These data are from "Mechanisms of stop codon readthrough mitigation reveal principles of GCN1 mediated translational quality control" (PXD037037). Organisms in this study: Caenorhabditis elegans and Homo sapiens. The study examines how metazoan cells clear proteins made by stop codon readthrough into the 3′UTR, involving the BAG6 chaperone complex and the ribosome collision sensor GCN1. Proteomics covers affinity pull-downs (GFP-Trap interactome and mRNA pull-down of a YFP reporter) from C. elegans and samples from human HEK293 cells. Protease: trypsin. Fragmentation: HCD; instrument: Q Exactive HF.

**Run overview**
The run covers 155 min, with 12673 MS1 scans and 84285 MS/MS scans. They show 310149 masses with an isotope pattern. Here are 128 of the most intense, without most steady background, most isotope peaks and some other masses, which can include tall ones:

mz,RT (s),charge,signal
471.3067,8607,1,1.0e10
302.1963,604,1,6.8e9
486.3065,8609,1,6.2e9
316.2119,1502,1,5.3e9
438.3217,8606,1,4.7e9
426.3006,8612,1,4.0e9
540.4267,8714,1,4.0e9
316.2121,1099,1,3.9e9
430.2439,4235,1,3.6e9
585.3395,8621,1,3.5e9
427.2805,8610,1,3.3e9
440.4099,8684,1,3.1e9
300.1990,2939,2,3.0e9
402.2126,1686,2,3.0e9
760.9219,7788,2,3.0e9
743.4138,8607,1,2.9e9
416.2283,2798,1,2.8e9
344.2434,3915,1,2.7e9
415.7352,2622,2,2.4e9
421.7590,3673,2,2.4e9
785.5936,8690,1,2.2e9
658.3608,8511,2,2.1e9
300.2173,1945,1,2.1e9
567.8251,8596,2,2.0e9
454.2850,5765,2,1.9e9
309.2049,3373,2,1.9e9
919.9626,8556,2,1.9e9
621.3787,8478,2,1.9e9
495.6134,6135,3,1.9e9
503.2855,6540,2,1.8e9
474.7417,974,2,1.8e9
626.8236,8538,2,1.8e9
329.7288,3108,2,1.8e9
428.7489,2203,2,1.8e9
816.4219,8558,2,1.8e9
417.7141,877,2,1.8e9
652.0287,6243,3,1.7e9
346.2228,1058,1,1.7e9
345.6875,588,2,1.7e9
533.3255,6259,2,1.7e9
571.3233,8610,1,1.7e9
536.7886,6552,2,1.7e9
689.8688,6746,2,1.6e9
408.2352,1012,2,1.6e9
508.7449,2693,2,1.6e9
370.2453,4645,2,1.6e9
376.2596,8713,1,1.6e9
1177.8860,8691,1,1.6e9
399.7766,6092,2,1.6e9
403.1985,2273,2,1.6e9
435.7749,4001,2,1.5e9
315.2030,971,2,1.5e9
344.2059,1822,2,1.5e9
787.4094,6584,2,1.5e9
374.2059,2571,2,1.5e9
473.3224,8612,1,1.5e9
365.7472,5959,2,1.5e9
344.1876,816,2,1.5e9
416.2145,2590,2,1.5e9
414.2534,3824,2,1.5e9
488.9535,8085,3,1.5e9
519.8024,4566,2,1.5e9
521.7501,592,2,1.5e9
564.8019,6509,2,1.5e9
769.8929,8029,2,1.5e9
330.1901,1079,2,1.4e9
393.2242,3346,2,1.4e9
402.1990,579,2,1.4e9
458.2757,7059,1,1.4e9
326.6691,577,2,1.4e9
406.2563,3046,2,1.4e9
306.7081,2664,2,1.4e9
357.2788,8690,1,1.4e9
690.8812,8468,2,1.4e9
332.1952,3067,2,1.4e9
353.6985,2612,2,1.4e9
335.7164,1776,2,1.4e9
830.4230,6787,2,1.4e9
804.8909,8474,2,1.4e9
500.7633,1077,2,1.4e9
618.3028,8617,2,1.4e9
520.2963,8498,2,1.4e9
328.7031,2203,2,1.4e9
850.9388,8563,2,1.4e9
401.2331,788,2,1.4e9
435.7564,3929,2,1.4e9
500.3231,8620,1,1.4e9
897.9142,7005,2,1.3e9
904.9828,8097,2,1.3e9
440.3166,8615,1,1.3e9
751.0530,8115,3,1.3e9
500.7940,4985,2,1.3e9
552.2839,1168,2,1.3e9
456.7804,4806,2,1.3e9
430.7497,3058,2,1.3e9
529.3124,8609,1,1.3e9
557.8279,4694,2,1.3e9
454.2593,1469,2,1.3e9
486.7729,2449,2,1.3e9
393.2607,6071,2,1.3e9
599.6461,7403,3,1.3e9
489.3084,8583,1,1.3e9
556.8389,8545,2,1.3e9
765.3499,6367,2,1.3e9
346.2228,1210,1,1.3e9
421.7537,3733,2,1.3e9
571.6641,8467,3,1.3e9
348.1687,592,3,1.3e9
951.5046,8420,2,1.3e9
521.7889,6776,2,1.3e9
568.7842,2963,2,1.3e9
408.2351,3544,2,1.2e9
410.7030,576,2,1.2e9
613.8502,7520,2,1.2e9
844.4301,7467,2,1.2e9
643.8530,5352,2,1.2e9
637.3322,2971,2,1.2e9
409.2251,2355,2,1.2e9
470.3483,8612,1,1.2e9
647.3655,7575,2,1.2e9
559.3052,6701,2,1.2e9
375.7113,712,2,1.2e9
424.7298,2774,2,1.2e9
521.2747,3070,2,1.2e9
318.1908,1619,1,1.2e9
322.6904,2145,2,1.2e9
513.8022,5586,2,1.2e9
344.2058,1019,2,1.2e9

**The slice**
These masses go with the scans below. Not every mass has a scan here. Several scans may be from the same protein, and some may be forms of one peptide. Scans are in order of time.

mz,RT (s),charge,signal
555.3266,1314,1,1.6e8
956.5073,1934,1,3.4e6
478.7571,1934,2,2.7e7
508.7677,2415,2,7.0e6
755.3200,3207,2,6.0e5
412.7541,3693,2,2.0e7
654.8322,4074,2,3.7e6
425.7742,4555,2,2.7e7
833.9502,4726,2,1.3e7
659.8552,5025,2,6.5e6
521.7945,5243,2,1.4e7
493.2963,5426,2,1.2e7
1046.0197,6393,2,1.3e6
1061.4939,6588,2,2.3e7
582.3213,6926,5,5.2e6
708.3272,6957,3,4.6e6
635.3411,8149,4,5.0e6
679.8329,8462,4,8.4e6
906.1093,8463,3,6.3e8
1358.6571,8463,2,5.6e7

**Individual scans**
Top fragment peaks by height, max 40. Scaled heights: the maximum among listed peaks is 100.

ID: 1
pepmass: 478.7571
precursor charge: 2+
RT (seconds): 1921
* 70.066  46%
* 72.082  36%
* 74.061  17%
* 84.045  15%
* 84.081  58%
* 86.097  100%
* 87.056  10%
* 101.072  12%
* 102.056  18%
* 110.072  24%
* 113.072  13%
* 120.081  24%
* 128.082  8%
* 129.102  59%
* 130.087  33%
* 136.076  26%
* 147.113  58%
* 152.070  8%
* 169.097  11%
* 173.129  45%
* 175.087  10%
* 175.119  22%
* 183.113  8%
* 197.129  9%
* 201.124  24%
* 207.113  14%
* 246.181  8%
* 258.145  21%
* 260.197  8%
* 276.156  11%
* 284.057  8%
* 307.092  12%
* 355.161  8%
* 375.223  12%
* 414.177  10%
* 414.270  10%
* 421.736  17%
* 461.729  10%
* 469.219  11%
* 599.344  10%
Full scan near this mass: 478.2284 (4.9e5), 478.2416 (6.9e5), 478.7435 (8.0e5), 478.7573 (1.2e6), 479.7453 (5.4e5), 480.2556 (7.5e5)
ID: NPEQIVEK
Confidence: 95%
Alternatives: none
Peaks accounted for: 70.066 imm. P, 72.082 imm. V, 84.045 imm. E-H2O, 84.081 imm. K-NH3, 86.097 imm. L/I, 87.056 a(1), 101.072 imm. Q, 102.056 imm. E, 129.102 y(1)-H2O, 130.087 y(1)-NH3, 147.113 y(1), 258.145 y(2)-H2O, 276.156 y(2), 355.161 int(PEQ), 375.223 y(3), 421.736 y(7) 2+, 599.344 y(5)-NH3

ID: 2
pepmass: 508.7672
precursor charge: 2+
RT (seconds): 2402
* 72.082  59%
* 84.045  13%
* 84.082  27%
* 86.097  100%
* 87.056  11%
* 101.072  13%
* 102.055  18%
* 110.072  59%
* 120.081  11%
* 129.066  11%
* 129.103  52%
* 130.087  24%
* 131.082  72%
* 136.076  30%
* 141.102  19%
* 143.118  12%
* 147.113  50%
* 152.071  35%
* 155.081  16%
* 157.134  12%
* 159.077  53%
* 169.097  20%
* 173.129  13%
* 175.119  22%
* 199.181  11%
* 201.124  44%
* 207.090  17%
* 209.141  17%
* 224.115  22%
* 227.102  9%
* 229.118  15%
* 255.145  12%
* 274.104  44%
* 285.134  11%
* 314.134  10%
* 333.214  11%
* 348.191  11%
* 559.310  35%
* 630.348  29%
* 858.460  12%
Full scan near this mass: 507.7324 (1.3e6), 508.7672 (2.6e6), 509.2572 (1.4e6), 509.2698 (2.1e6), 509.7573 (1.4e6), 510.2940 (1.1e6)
ID: SADIAPESVK
Confidence: 99%
Alternatives: none
Peaks accounted for: 72.082 imm. V, 84.045 imm. E-H2O, 84.082 imm. K-NH3, 86.097 imm. L/I, 102.055 imm. E, 129.103 y(1)-H2O, 130.087 y(1)-NH3, 131.082 a(2), 141.102 int(AP-CO), 147.113 y(1), 159.077 b(2), 169.097 int(AP), 201.124 int(DI-CO), 227.102 int(PE), 229.118 int(DI), 274.104 b(3), 314.134 int(PES), 333.214 y(3), 559.310 y(5), 630.348 y(6), 858.460 y(8)

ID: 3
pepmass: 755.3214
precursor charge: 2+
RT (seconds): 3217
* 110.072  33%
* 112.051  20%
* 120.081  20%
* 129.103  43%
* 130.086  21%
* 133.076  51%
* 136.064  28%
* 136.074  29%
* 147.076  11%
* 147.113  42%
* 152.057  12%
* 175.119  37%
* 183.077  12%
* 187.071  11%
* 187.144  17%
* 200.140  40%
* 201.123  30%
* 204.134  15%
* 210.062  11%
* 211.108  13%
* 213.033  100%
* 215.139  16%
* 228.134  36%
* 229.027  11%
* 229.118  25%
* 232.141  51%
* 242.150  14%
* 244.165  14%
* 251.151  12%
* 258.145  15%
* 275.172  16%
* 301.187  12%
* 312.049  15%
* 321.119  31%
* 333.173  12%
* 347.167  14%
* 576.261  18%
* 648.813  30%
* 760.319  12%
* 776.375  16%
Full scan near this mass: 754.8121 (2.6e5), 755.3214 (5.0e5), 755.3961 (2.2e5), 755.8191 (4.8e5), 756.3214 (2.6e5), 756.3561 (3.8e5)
ID: unidentified

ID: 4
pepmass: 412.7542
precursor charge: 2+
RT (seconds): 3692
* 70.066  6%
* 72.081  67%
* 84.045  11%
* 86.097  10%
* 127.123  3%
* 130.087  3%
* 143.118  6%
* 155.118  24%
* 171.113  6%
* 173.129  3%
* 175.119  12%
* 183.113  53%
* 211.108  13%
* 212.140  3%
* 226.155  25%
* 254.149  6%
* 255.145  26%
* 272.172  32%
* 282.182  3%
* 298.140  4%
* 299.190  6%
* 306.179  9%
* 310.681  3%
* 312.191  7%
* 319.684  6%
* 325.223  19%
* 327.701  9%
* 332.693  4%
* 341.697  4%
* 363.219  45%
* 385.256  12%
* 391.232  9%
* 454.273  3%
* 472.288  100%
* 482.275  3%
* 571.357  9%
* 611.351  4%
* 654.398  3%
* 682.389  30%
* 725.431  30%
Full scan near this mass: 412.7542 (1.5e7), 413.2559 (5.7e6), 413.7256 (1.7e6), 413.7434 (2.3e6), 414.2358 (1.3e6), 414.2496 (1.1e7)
ID: AITPAVPR
Confidence: 30%
Alternatives: none
Peaks accounted for: 70.066 imm. P, 72.081 imm. V, 86.097 imm. L/I, 175.119 y(1), 255.145 y(2)-NH3, 272.172 y(2), 312.191 int(ITP), 454.273 b(5)

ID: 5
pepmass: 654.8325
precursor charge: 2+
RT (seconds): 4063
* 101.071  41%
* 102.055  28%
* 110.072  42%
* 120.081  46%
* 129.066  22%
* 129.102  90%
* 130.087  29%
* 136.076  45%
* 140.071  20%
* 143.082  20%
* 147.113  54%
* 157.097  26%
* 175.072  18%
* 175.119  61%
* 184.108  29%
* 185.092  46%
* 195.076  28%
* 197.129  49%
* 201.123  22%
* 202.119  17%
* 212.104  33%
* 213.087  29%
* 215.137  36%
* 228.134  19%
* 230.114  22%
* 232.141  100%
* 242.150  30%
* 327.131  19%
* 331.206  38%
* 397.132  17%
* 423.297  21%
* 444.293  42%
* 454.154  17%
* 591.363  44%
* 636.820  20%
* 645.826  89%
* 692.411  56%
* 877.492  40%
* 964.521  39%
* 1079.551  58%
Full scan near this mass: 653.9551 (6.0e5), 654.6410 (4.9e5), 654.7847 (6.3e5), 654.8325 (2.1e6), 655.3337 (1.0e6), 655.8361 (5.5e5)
ID: QTDSGQTFLVGR
Confidence: 99%
Alternatives: none
Peaks accounted for: 101.071 a(1), 120.081 imm. F, 129.102 int(VG-CO), 157.097 int(VG), 175.119 y(1), 202.119 a(2), 212.104 b(2)-H2O, 213.087 b(2)-NH3, 230.114 b(2), 232.141 y(2), 327.131 b(3)-H2O, 331.206 y(3), 444.293 y(4), 591.363 y(5), 645.826 prec-H2O 2+, 692.411 y(6), 877.492 y(8), 964.521 y(9), 1079.551 y(10)

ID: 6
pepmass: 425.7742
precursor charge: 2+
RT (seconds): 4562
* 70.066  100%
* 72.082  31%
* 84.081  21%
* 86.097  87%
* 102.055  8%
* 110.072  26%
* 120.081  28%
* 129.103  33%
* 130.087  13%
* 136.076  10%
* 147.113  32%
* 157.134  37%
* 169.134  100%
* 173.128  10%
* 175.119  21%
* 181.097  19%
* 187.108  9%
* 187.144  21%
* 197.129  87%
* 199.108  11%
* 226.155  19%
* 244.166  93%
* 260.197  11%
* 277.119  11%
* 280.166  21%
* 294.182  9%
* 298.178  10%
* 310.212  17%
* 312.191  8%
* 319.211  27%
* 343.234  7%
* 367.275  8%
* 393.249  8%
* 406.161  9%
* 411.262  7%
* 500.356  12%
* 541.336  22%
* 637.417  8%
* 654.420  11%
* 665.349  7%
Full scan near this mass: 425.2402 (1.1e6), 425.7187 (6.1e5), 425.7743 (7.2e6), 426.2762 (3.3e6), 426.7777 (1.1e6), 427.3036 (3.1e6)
ID: VLPPLSPK
Confidence: 35%
Alternatives: VPLPLSPK (10%)
Peaks accounted for (best match): 70.066 imm. P, 72.082 imm. V, 84.081 imm. K-NH3, 86.097 imm. L/I, 129.103 y(1)-H2O, 130.087 y(1)-NH3, 147.113 y(1), 226.155 y(2)-H2O, 244.166 y(2), 280.166 int(PLS-H2O), 298.178 int(PLS), 310.212 b(3), 541.336 y(5)

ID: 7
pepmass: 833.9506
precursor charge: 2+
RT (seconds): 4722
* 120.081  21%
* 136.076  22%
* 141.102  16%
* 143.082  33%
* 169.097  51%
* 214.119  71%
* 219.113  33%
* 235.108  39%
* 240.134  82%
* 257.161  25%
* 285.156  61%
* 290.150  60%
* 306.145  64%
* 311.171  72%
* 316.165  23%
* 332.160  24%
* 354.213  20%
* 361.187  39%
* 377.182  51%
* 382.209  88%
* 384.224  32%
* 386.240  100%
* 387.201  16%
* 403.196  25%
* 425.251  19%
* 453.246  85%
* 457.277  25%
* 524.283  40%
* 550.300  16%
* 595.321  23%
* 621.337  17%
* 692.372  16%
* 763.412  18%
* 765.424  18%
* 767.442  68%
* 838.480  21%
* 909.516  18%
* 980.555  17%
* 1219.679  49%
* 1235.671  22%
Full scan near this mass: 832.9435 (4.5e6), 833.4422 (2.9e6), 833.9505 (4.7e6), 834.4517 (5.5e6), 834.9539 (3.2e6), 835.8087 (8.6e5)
ID: unknown

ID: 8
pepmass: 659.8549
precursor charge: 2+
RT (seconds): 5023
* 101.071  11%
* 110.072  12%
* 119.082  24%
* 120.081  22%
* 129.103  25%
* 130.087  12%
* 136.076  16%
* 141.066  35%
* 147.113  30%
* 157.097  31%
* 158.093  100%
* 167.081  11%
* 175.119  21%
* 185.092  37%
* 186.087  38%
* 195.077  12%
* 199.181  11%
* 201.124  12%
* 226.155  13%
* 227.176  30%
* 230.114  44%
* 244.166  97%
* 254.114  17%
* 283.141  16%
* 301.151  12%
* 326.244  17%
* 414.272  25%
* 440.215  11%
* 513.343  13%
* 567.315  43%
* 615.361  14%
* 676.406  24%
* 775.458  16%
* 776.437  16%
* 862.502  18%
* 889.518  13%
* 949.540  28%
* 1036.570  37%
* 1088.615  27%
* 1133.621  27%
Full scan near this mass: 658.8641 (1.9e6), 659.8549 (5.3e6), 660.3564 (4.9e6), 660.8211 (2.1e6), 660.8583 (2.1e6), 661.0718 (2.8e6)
ID: NAPSSSVYVGLPK
Confidence: 99%
Alternatives: none
Peaks accounted for: 129.103 y(1)-H2O, 130.087 y(1)-NH3, 136.076 imm. Y, 147.113 y(1), 157.097 int(VG), 158.093 a(2), 167.081 int(PS-H2O), 185.092 int(PS), 186.087 b(2), 226.155 y(2)-H2O, 244.166 y(2), 283.141 b(3), 414.272 y(4), 513.343 y(5), 567.315 y(11) 2+, 676.406 y(6), 862.502 y(8), 949.540 y(9), 1036.570 y(10), 1133.621 y(11)

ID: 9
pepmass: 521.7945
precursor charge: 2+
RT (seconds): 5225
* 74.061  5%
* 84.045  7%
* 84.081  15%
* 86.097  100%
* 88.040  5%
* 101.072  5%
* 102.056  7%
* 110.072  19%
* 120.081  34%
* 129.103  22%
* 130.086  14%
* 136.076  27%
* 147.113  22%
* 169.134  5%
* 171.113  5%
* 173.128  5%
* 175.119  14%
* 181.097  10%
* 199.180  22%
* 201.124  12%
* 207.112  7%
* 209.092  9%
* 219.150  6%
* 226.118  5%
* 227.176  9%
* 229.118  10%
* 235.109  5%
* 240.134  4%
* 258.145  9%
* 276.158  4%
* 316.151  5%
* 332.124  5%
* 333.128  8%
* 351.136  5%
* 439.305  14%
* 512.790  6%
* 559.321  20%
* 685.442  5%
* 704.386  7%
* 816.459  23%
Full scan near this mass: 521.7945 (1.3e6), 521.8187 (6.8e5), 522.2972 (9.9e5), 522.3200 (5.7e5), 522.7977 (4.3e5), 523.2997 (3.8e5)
ID: QPISDLLEK
Confidence: 98%
Alternatives: none
Peaks accounted for: 84.045 imm. E-H2O, 84.081 imm. K-NH3, 86.097 imm. L/I, 88.040 imm. D, 101.072 a(1), 102.056 imm. E, 129.103 y(1)-H2O, 130.086 y(1)-NH3, 147.113 y(1), 209.092 b(2)-NH3, 226.118 b(2), 258.145 y(2)-H2O, 276.158 y(2), 316.151 int(ISD), 512.790 prec-H2O 2+, 704.386 y(6)

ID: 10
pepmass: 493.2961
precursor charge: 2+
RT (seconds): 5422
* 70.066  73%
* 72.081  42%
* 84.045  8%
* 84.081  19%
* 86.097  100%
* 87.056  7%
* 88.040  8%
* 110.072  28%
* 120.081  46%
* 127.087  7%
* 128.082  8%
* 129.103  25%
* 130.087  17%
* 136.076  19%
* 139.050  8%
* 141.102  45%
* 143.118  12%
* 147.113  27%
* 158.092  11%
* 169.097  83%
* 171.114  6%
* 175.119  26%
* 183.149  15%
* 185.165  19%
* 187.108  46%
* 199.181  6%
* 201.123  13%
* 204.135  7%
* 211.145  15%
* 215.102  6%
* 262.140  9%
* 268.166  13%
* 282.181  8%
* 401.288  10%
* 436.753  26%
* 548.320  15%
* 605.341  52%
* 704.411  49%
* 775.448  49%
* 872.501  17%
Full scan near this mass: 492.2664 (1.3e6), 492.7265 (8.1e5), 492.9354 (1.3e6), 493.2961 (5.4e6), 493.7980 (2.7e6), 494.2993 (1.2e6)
ID: IPAVGPYIR
Confidence: 99%
Alternatives: none
Peaks accounted for: 70.066 imm. P, 72.081 imm. V, 86.097 imm. L/I, 136.076 imm. Y, 141.102 int(PA-CO), 143.118 int(AV-CO), 158.092 y(1)-NH3, 169.097 int(PA), 171.114 int(AV), 175.119 y(1), 183.149 a(2), 211.145 b(2), 268.166 int(PAV), 282.181 b(3), 436.753 y(8) 2+, 548.320 y(4), 605.341 y(5), 704.411 y(6), 775.448 y(7), 872.501 y(8)

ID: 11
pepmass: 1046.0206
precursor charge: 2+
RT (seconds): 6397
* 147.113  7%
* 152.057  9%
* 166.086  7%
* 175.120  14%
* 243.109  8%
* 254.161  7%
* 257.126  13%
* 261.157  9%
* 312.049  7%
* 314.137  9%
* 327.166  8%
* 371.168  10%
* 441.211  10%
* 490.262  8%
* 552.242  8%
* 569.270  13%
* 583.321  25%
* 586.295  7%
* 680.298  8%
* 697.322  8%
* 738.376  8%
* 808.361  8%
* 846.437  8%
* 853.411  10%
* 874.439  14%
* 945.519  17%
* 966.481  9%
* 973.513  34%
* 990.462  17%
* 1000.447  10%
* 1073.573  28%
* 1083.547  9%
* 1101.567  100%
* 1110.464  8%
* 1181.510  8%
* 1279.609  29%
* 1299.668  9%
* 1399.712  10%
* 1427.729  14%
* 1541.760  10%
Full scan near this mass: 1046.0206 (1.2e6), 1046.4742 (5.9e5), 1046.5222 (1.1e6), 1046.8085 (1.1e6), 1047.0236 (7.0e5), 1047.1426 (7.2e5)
ID: RPTIDGSFVQPTQNQQGAF
Confidence: 99%
Alternatives: none
Peaks accounted for: 166.086 y(1), 243.109 int(QN), 254.161 b(2), 257.126 int(QQ), 327.166 int(QPT), 371.168 int(QNQ), 441.211 int(PTQN), 569.270 int(PTQNQ), 583.321 b(5), 697.322 int(PTQNQQ), 874.439 b(8), 945.519 a(9), 973.513 b(9), 990.462 y(9), 1073.573 a(10), 1083.547 b(10)-H2O, 1101.567 b(10), 1299.668 b(12), 1427.729 b(13), 1541.760 b(14)

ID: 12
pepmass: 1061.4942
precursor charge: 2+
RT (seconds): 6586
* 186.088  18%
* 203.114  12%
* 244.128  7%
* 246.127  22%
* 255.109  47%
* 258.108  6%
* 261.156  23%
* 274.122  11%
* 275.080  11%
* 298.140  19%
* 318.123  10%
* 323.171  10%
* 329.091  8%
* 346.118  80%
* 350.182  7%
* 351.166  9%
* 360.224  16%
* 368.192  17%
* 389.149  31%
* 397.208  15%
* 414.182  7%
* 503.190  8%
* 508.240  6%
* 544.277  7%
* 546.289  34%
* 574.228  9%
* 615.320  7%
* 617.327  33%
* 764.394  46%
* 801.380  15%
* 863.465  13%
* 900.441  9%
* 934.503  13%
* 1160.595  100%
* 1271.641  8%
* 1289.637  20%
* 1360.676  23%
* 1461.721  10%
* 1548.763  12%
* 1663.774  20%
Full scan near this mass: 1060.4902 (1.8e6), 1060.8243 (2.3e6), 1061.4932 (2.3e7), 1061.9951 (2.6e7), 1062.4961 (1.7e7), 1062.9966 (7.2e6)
ID: ANC[+57.0215]IDSTAEPEAVFAGEVNK
Confidence: 99%
Alternatives: none
Peaks accounted for: 186.088 b(2), 244.128 y(2)-NH3, 246.127 int(C[+57.0215]I-CO), 258.108 int(AGE), 261.156 y(2), 274.122 int(C[+57.0215]I), 275.080 int(NC[+57.0215]), 298.140 int(AEP), 318.123 a(3), 329.091 b(3)-NH3, 346.118 b(3), 360.224 y(3), 389.149 int(C[+57.0215]ID), 397.208 int(PEAV), 503.190 int(NC[+57.0215]ID), 544.277 int(PEAVF), 546.289 y(5), 574.228 b(5), 617.327 y(6), 764.394 y(7), 863.465 y(8), 934.503 y(9), 1160.595 y(11), 1289.637 y(12), 1360.676 y(13), 1461.721 y(14), 1548.763 y(15), 1663.774 y(16)

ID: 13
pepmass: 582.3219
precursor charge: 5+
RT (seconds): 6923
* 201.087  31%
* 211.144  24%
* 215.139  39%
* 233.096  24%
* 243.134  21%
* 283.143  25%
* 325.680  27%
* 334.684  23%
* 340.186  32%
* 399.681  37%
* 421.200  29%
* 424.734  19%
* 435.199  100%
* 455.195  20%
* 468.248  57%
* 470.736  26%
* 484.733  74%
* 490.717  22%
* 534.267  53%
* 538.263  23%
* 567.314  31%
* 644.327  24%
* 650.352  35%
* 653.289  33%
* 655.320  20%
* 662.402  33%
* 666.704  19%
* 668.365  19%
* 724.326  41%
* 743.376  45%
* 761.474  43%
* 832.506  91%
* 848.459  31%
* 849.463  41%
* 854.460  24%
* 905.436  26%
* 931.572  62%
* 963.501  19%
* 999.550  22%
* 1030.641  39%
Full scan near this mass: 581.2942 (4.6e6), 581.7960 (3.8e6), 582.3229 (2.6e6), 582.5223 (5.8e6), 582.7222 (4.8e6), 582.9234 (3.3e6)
ID: PLEQVTLEPYERDHAVVVAVYRPVK
Confidence: 90%
Alternatives: none
Peaks accounted for: 211.144 b(2), 340.186 b(3), 468.248 b(4), 567.314 b(5), 650.352 b(6)-H2O, 662.402 y(5), 666.704 y(17) 3+, 668.365 b(6), 761.474 y(6), 832.506 y(7), 931.572 y(8), 999.550 y(17) 2+, 1030.641 y(9)

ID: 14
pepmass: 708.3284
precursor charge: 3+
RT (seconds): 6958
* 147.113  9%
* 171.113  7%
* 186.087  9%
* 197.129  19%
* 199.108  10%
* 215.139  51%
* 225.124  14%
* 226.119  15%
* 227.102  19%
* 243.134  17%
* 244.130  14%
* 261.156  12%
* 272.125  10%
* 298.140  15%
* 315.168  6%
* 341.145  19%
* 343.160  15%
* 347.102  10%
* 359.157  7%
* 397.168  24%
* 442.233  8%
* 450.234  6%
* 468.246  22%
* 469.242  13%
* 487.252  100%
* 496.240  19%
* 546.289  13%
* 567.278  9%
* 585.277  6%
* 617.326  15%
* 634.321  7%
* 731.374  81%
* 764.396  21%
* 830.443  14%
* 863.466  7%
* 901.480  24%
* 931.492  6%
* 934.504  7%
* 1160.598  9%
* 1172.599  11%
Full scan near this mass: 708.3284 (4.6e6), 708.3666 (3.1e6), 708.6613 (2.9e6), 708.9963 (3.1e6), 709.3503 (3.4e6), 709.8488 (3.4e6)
Relative to scan 12, the neutral mass is about 0.99 Da heavier. Shared peaks include that scan's y(2), y(5), y(6), y(7), y(8), y(9) and y(11). Shifted by that mass: that scan's b(3) to 347.102.
ID: AN[+0.9840]C[+57.0215]IDSTAEPEAVFAGEVNK
Confidence: 85%
Alternatives: ANC[+57.0215]IDSTAEPEAVFAGEVNK isolated at M+1 (5%)
Peaks accounted for (best match): 147.113 y(1), 244.130 y(2)-NH3, 261.156 y(2), 298.140 int(AEP), 343.160 int(EVN), 347.102 b(3), 546.289 y(5), 617.326 y(6), 764.396 y(7), 863.466 y(8), 934.504 y(9), 1160.598 y(11)

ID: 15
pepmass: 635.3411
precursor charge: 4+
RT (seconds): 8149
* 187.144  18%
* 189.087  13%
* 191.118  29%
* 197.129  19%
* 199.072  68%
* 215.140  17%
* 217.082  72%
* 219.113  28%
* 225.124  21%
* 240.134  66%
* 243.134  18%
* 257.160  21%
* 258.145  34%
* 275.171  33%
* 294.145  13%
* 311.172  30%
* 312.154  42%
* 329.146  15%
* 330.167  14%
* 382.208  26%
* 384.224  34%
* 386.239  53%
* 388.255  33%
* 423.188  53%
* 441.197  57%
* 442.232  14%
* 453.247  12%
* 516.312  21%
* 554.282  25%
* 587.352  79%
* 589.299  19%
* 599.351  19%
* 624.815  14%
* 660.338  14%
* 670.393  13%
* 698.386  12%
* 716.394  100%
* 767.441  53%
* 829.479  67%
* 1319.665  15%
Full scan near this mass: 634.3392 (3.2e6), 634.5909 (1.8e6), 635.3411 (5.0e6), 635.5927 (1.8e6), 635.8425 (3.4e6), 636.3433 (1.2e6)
ID: AFIADPSK[+58.0055]FAAAAPAAAAAPAAAAPAAK
Confidence: 35%
Alternatives: none
Peaks accounted for: 191.118 a(2), 219.113 b(2), 240.134 int(AAP), 311.172 int(AAAP), 382.208 int(PAAAA), 384.224 y(9) 2+, 386.239 y(4), 453.247 int(PAAAAA), 589.299 b(11) 2+, 599.351 y(7), 624.815 b(12) 2+, 660.338 b(13) 2+, 670.393 y(8), 767.441 y(9), 1319.665 b(13)

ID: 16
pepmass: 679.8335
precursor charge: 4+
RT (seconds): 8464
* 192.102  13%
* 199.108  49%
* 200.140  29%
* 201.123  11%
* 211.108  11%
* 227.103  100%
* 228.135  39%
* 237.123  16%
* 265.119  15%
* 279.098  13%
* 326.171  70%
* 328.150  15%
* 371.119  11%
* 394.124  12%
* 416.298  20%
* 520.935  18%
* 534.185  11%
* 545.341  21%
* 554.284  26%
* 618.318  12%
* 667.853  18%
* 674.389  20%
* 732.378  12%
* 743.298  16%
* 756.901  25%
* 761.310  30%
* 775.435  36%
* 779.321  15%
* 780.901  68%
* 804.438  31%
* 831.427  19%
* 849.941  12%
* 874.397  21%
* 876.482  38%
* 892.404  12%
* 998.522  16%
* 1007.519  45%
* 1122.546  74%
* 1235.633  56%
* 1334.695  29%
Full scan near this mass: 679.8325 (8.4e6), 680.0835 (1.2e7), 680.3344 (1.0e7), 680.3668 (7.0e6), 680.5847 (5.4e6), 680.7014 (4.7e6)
ID: QVYDDGTLYTPEVLDMTTEELRK
Confidence: 99%
Alternatives: none
Peaks accounted for: 199.108 int(TP), 200.140 a(2), 211.108 b(2)-NH3, 227.103 int(PE), 228.135 b(2), 237.123 int(YT-CO), 265.119 int(YT), 279.098 int(YD), 326.171 int(PEV), 328.150 int(TPE), 394.124 int(YDD), 416.298 y(3), 520.935 y(13) 3+, 545.341 y(4), 554.284 int(PEVLD), 618.318 y(10) 2+, 667.853 y(11) 2+, 674.389 y(5), 732.378 y(12) 2+, 761.310 b(7)-H2O, 775.435 y(6), 779.321 b(7), 780.901 y(13) 2+, 831.427 y(14) 2+, 874.397 b(8)-H2O, 876.482 y(7), 892.404 b(8), 1007.519 y(8), 1122.546 y(9), 1235.633 y(10), 1334.695 y(11)

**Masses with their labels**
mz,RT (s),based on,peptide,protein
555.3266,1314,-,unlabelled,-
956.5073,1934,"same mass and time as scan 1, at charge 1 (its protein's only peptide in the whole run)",NPEQIVEK,gstk-1 (rests on one peptide)
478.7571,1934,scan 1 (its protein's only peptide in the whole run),NPEQIVEK,gstk-1 (rests on one peptide)
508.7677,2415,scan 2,SADIAPESVK,Energy transducer TonB (Q23522)
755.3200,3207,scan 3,unlabelled,-
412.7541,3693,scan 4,AITPAVPR (only a guess),"Energy transducer TonB (Q23522), if the peptide is right"
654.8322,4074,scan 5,QTDSGQTFLVGR,FAD-dependent oxidoreductase domain-containing protein 1 (Q21504)
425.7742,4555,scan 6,VLPPLSPK (only a guess),"HYDIN, if the peptide is right"
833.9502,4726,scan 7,unlabelled,-
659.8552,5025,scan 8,NAPSSSVYVGLPK,Energy transducer TonB (Q23522)
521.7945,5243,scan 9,QPISDLLEK,epg-3
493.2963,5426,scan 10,IPAVGPYIR,epg-3
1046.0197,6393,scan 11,RPTIDGSFVQPTQNQQGAF,ZK512.7
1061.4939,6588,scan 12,ANC[+57.0215]IDSTAEPEAVFAGEVNK,fib-1
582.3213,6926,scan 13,PLEQVTLEPYERDHAVVVAVYRPVK,fib-1
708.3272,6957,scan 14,AN[+0.9840]C[+57.0215]IDSTAEPEAVFAGEVNK,fib-1
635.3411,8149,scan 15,AFIADPSK[+58.0055]FAAAAPAAAAAPAAAAPAAK (only a guess),"rplp-0, if the peptide is right"
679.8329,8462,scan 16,QVYDDGTLYTPEVLDMTTEELRK,rplp-0
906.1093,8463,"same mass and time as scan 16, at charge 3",QVYDDGTLYTPEVLDMTTEELRK,rplp-0
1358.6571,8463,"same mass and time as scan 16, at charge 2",QVYDDGTLYTPEVLDMTTEELRK,rplp-0

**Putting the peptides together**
- Scans 2 and 8: 2 peptides of Energy transducer TonB (CELE_ZK546.4, Q23522). These scans cover residues 77-86 and 117-129 of its 151 residues. Scan 4 may belong here too.
- Scans 9 and 10: 2 peptides of Ectopic P granules protein 3 (epg-3, Q9XWU8). These scans cover residues 342-359 of its 458 residues.
- Scans 12, 13 and 14: 2 peptides of rRNA 2'-O-methyltransferase fibrillarin (fib-1, Q22053). These scans cover residues 297-316 and 324-348 of its 352 residues.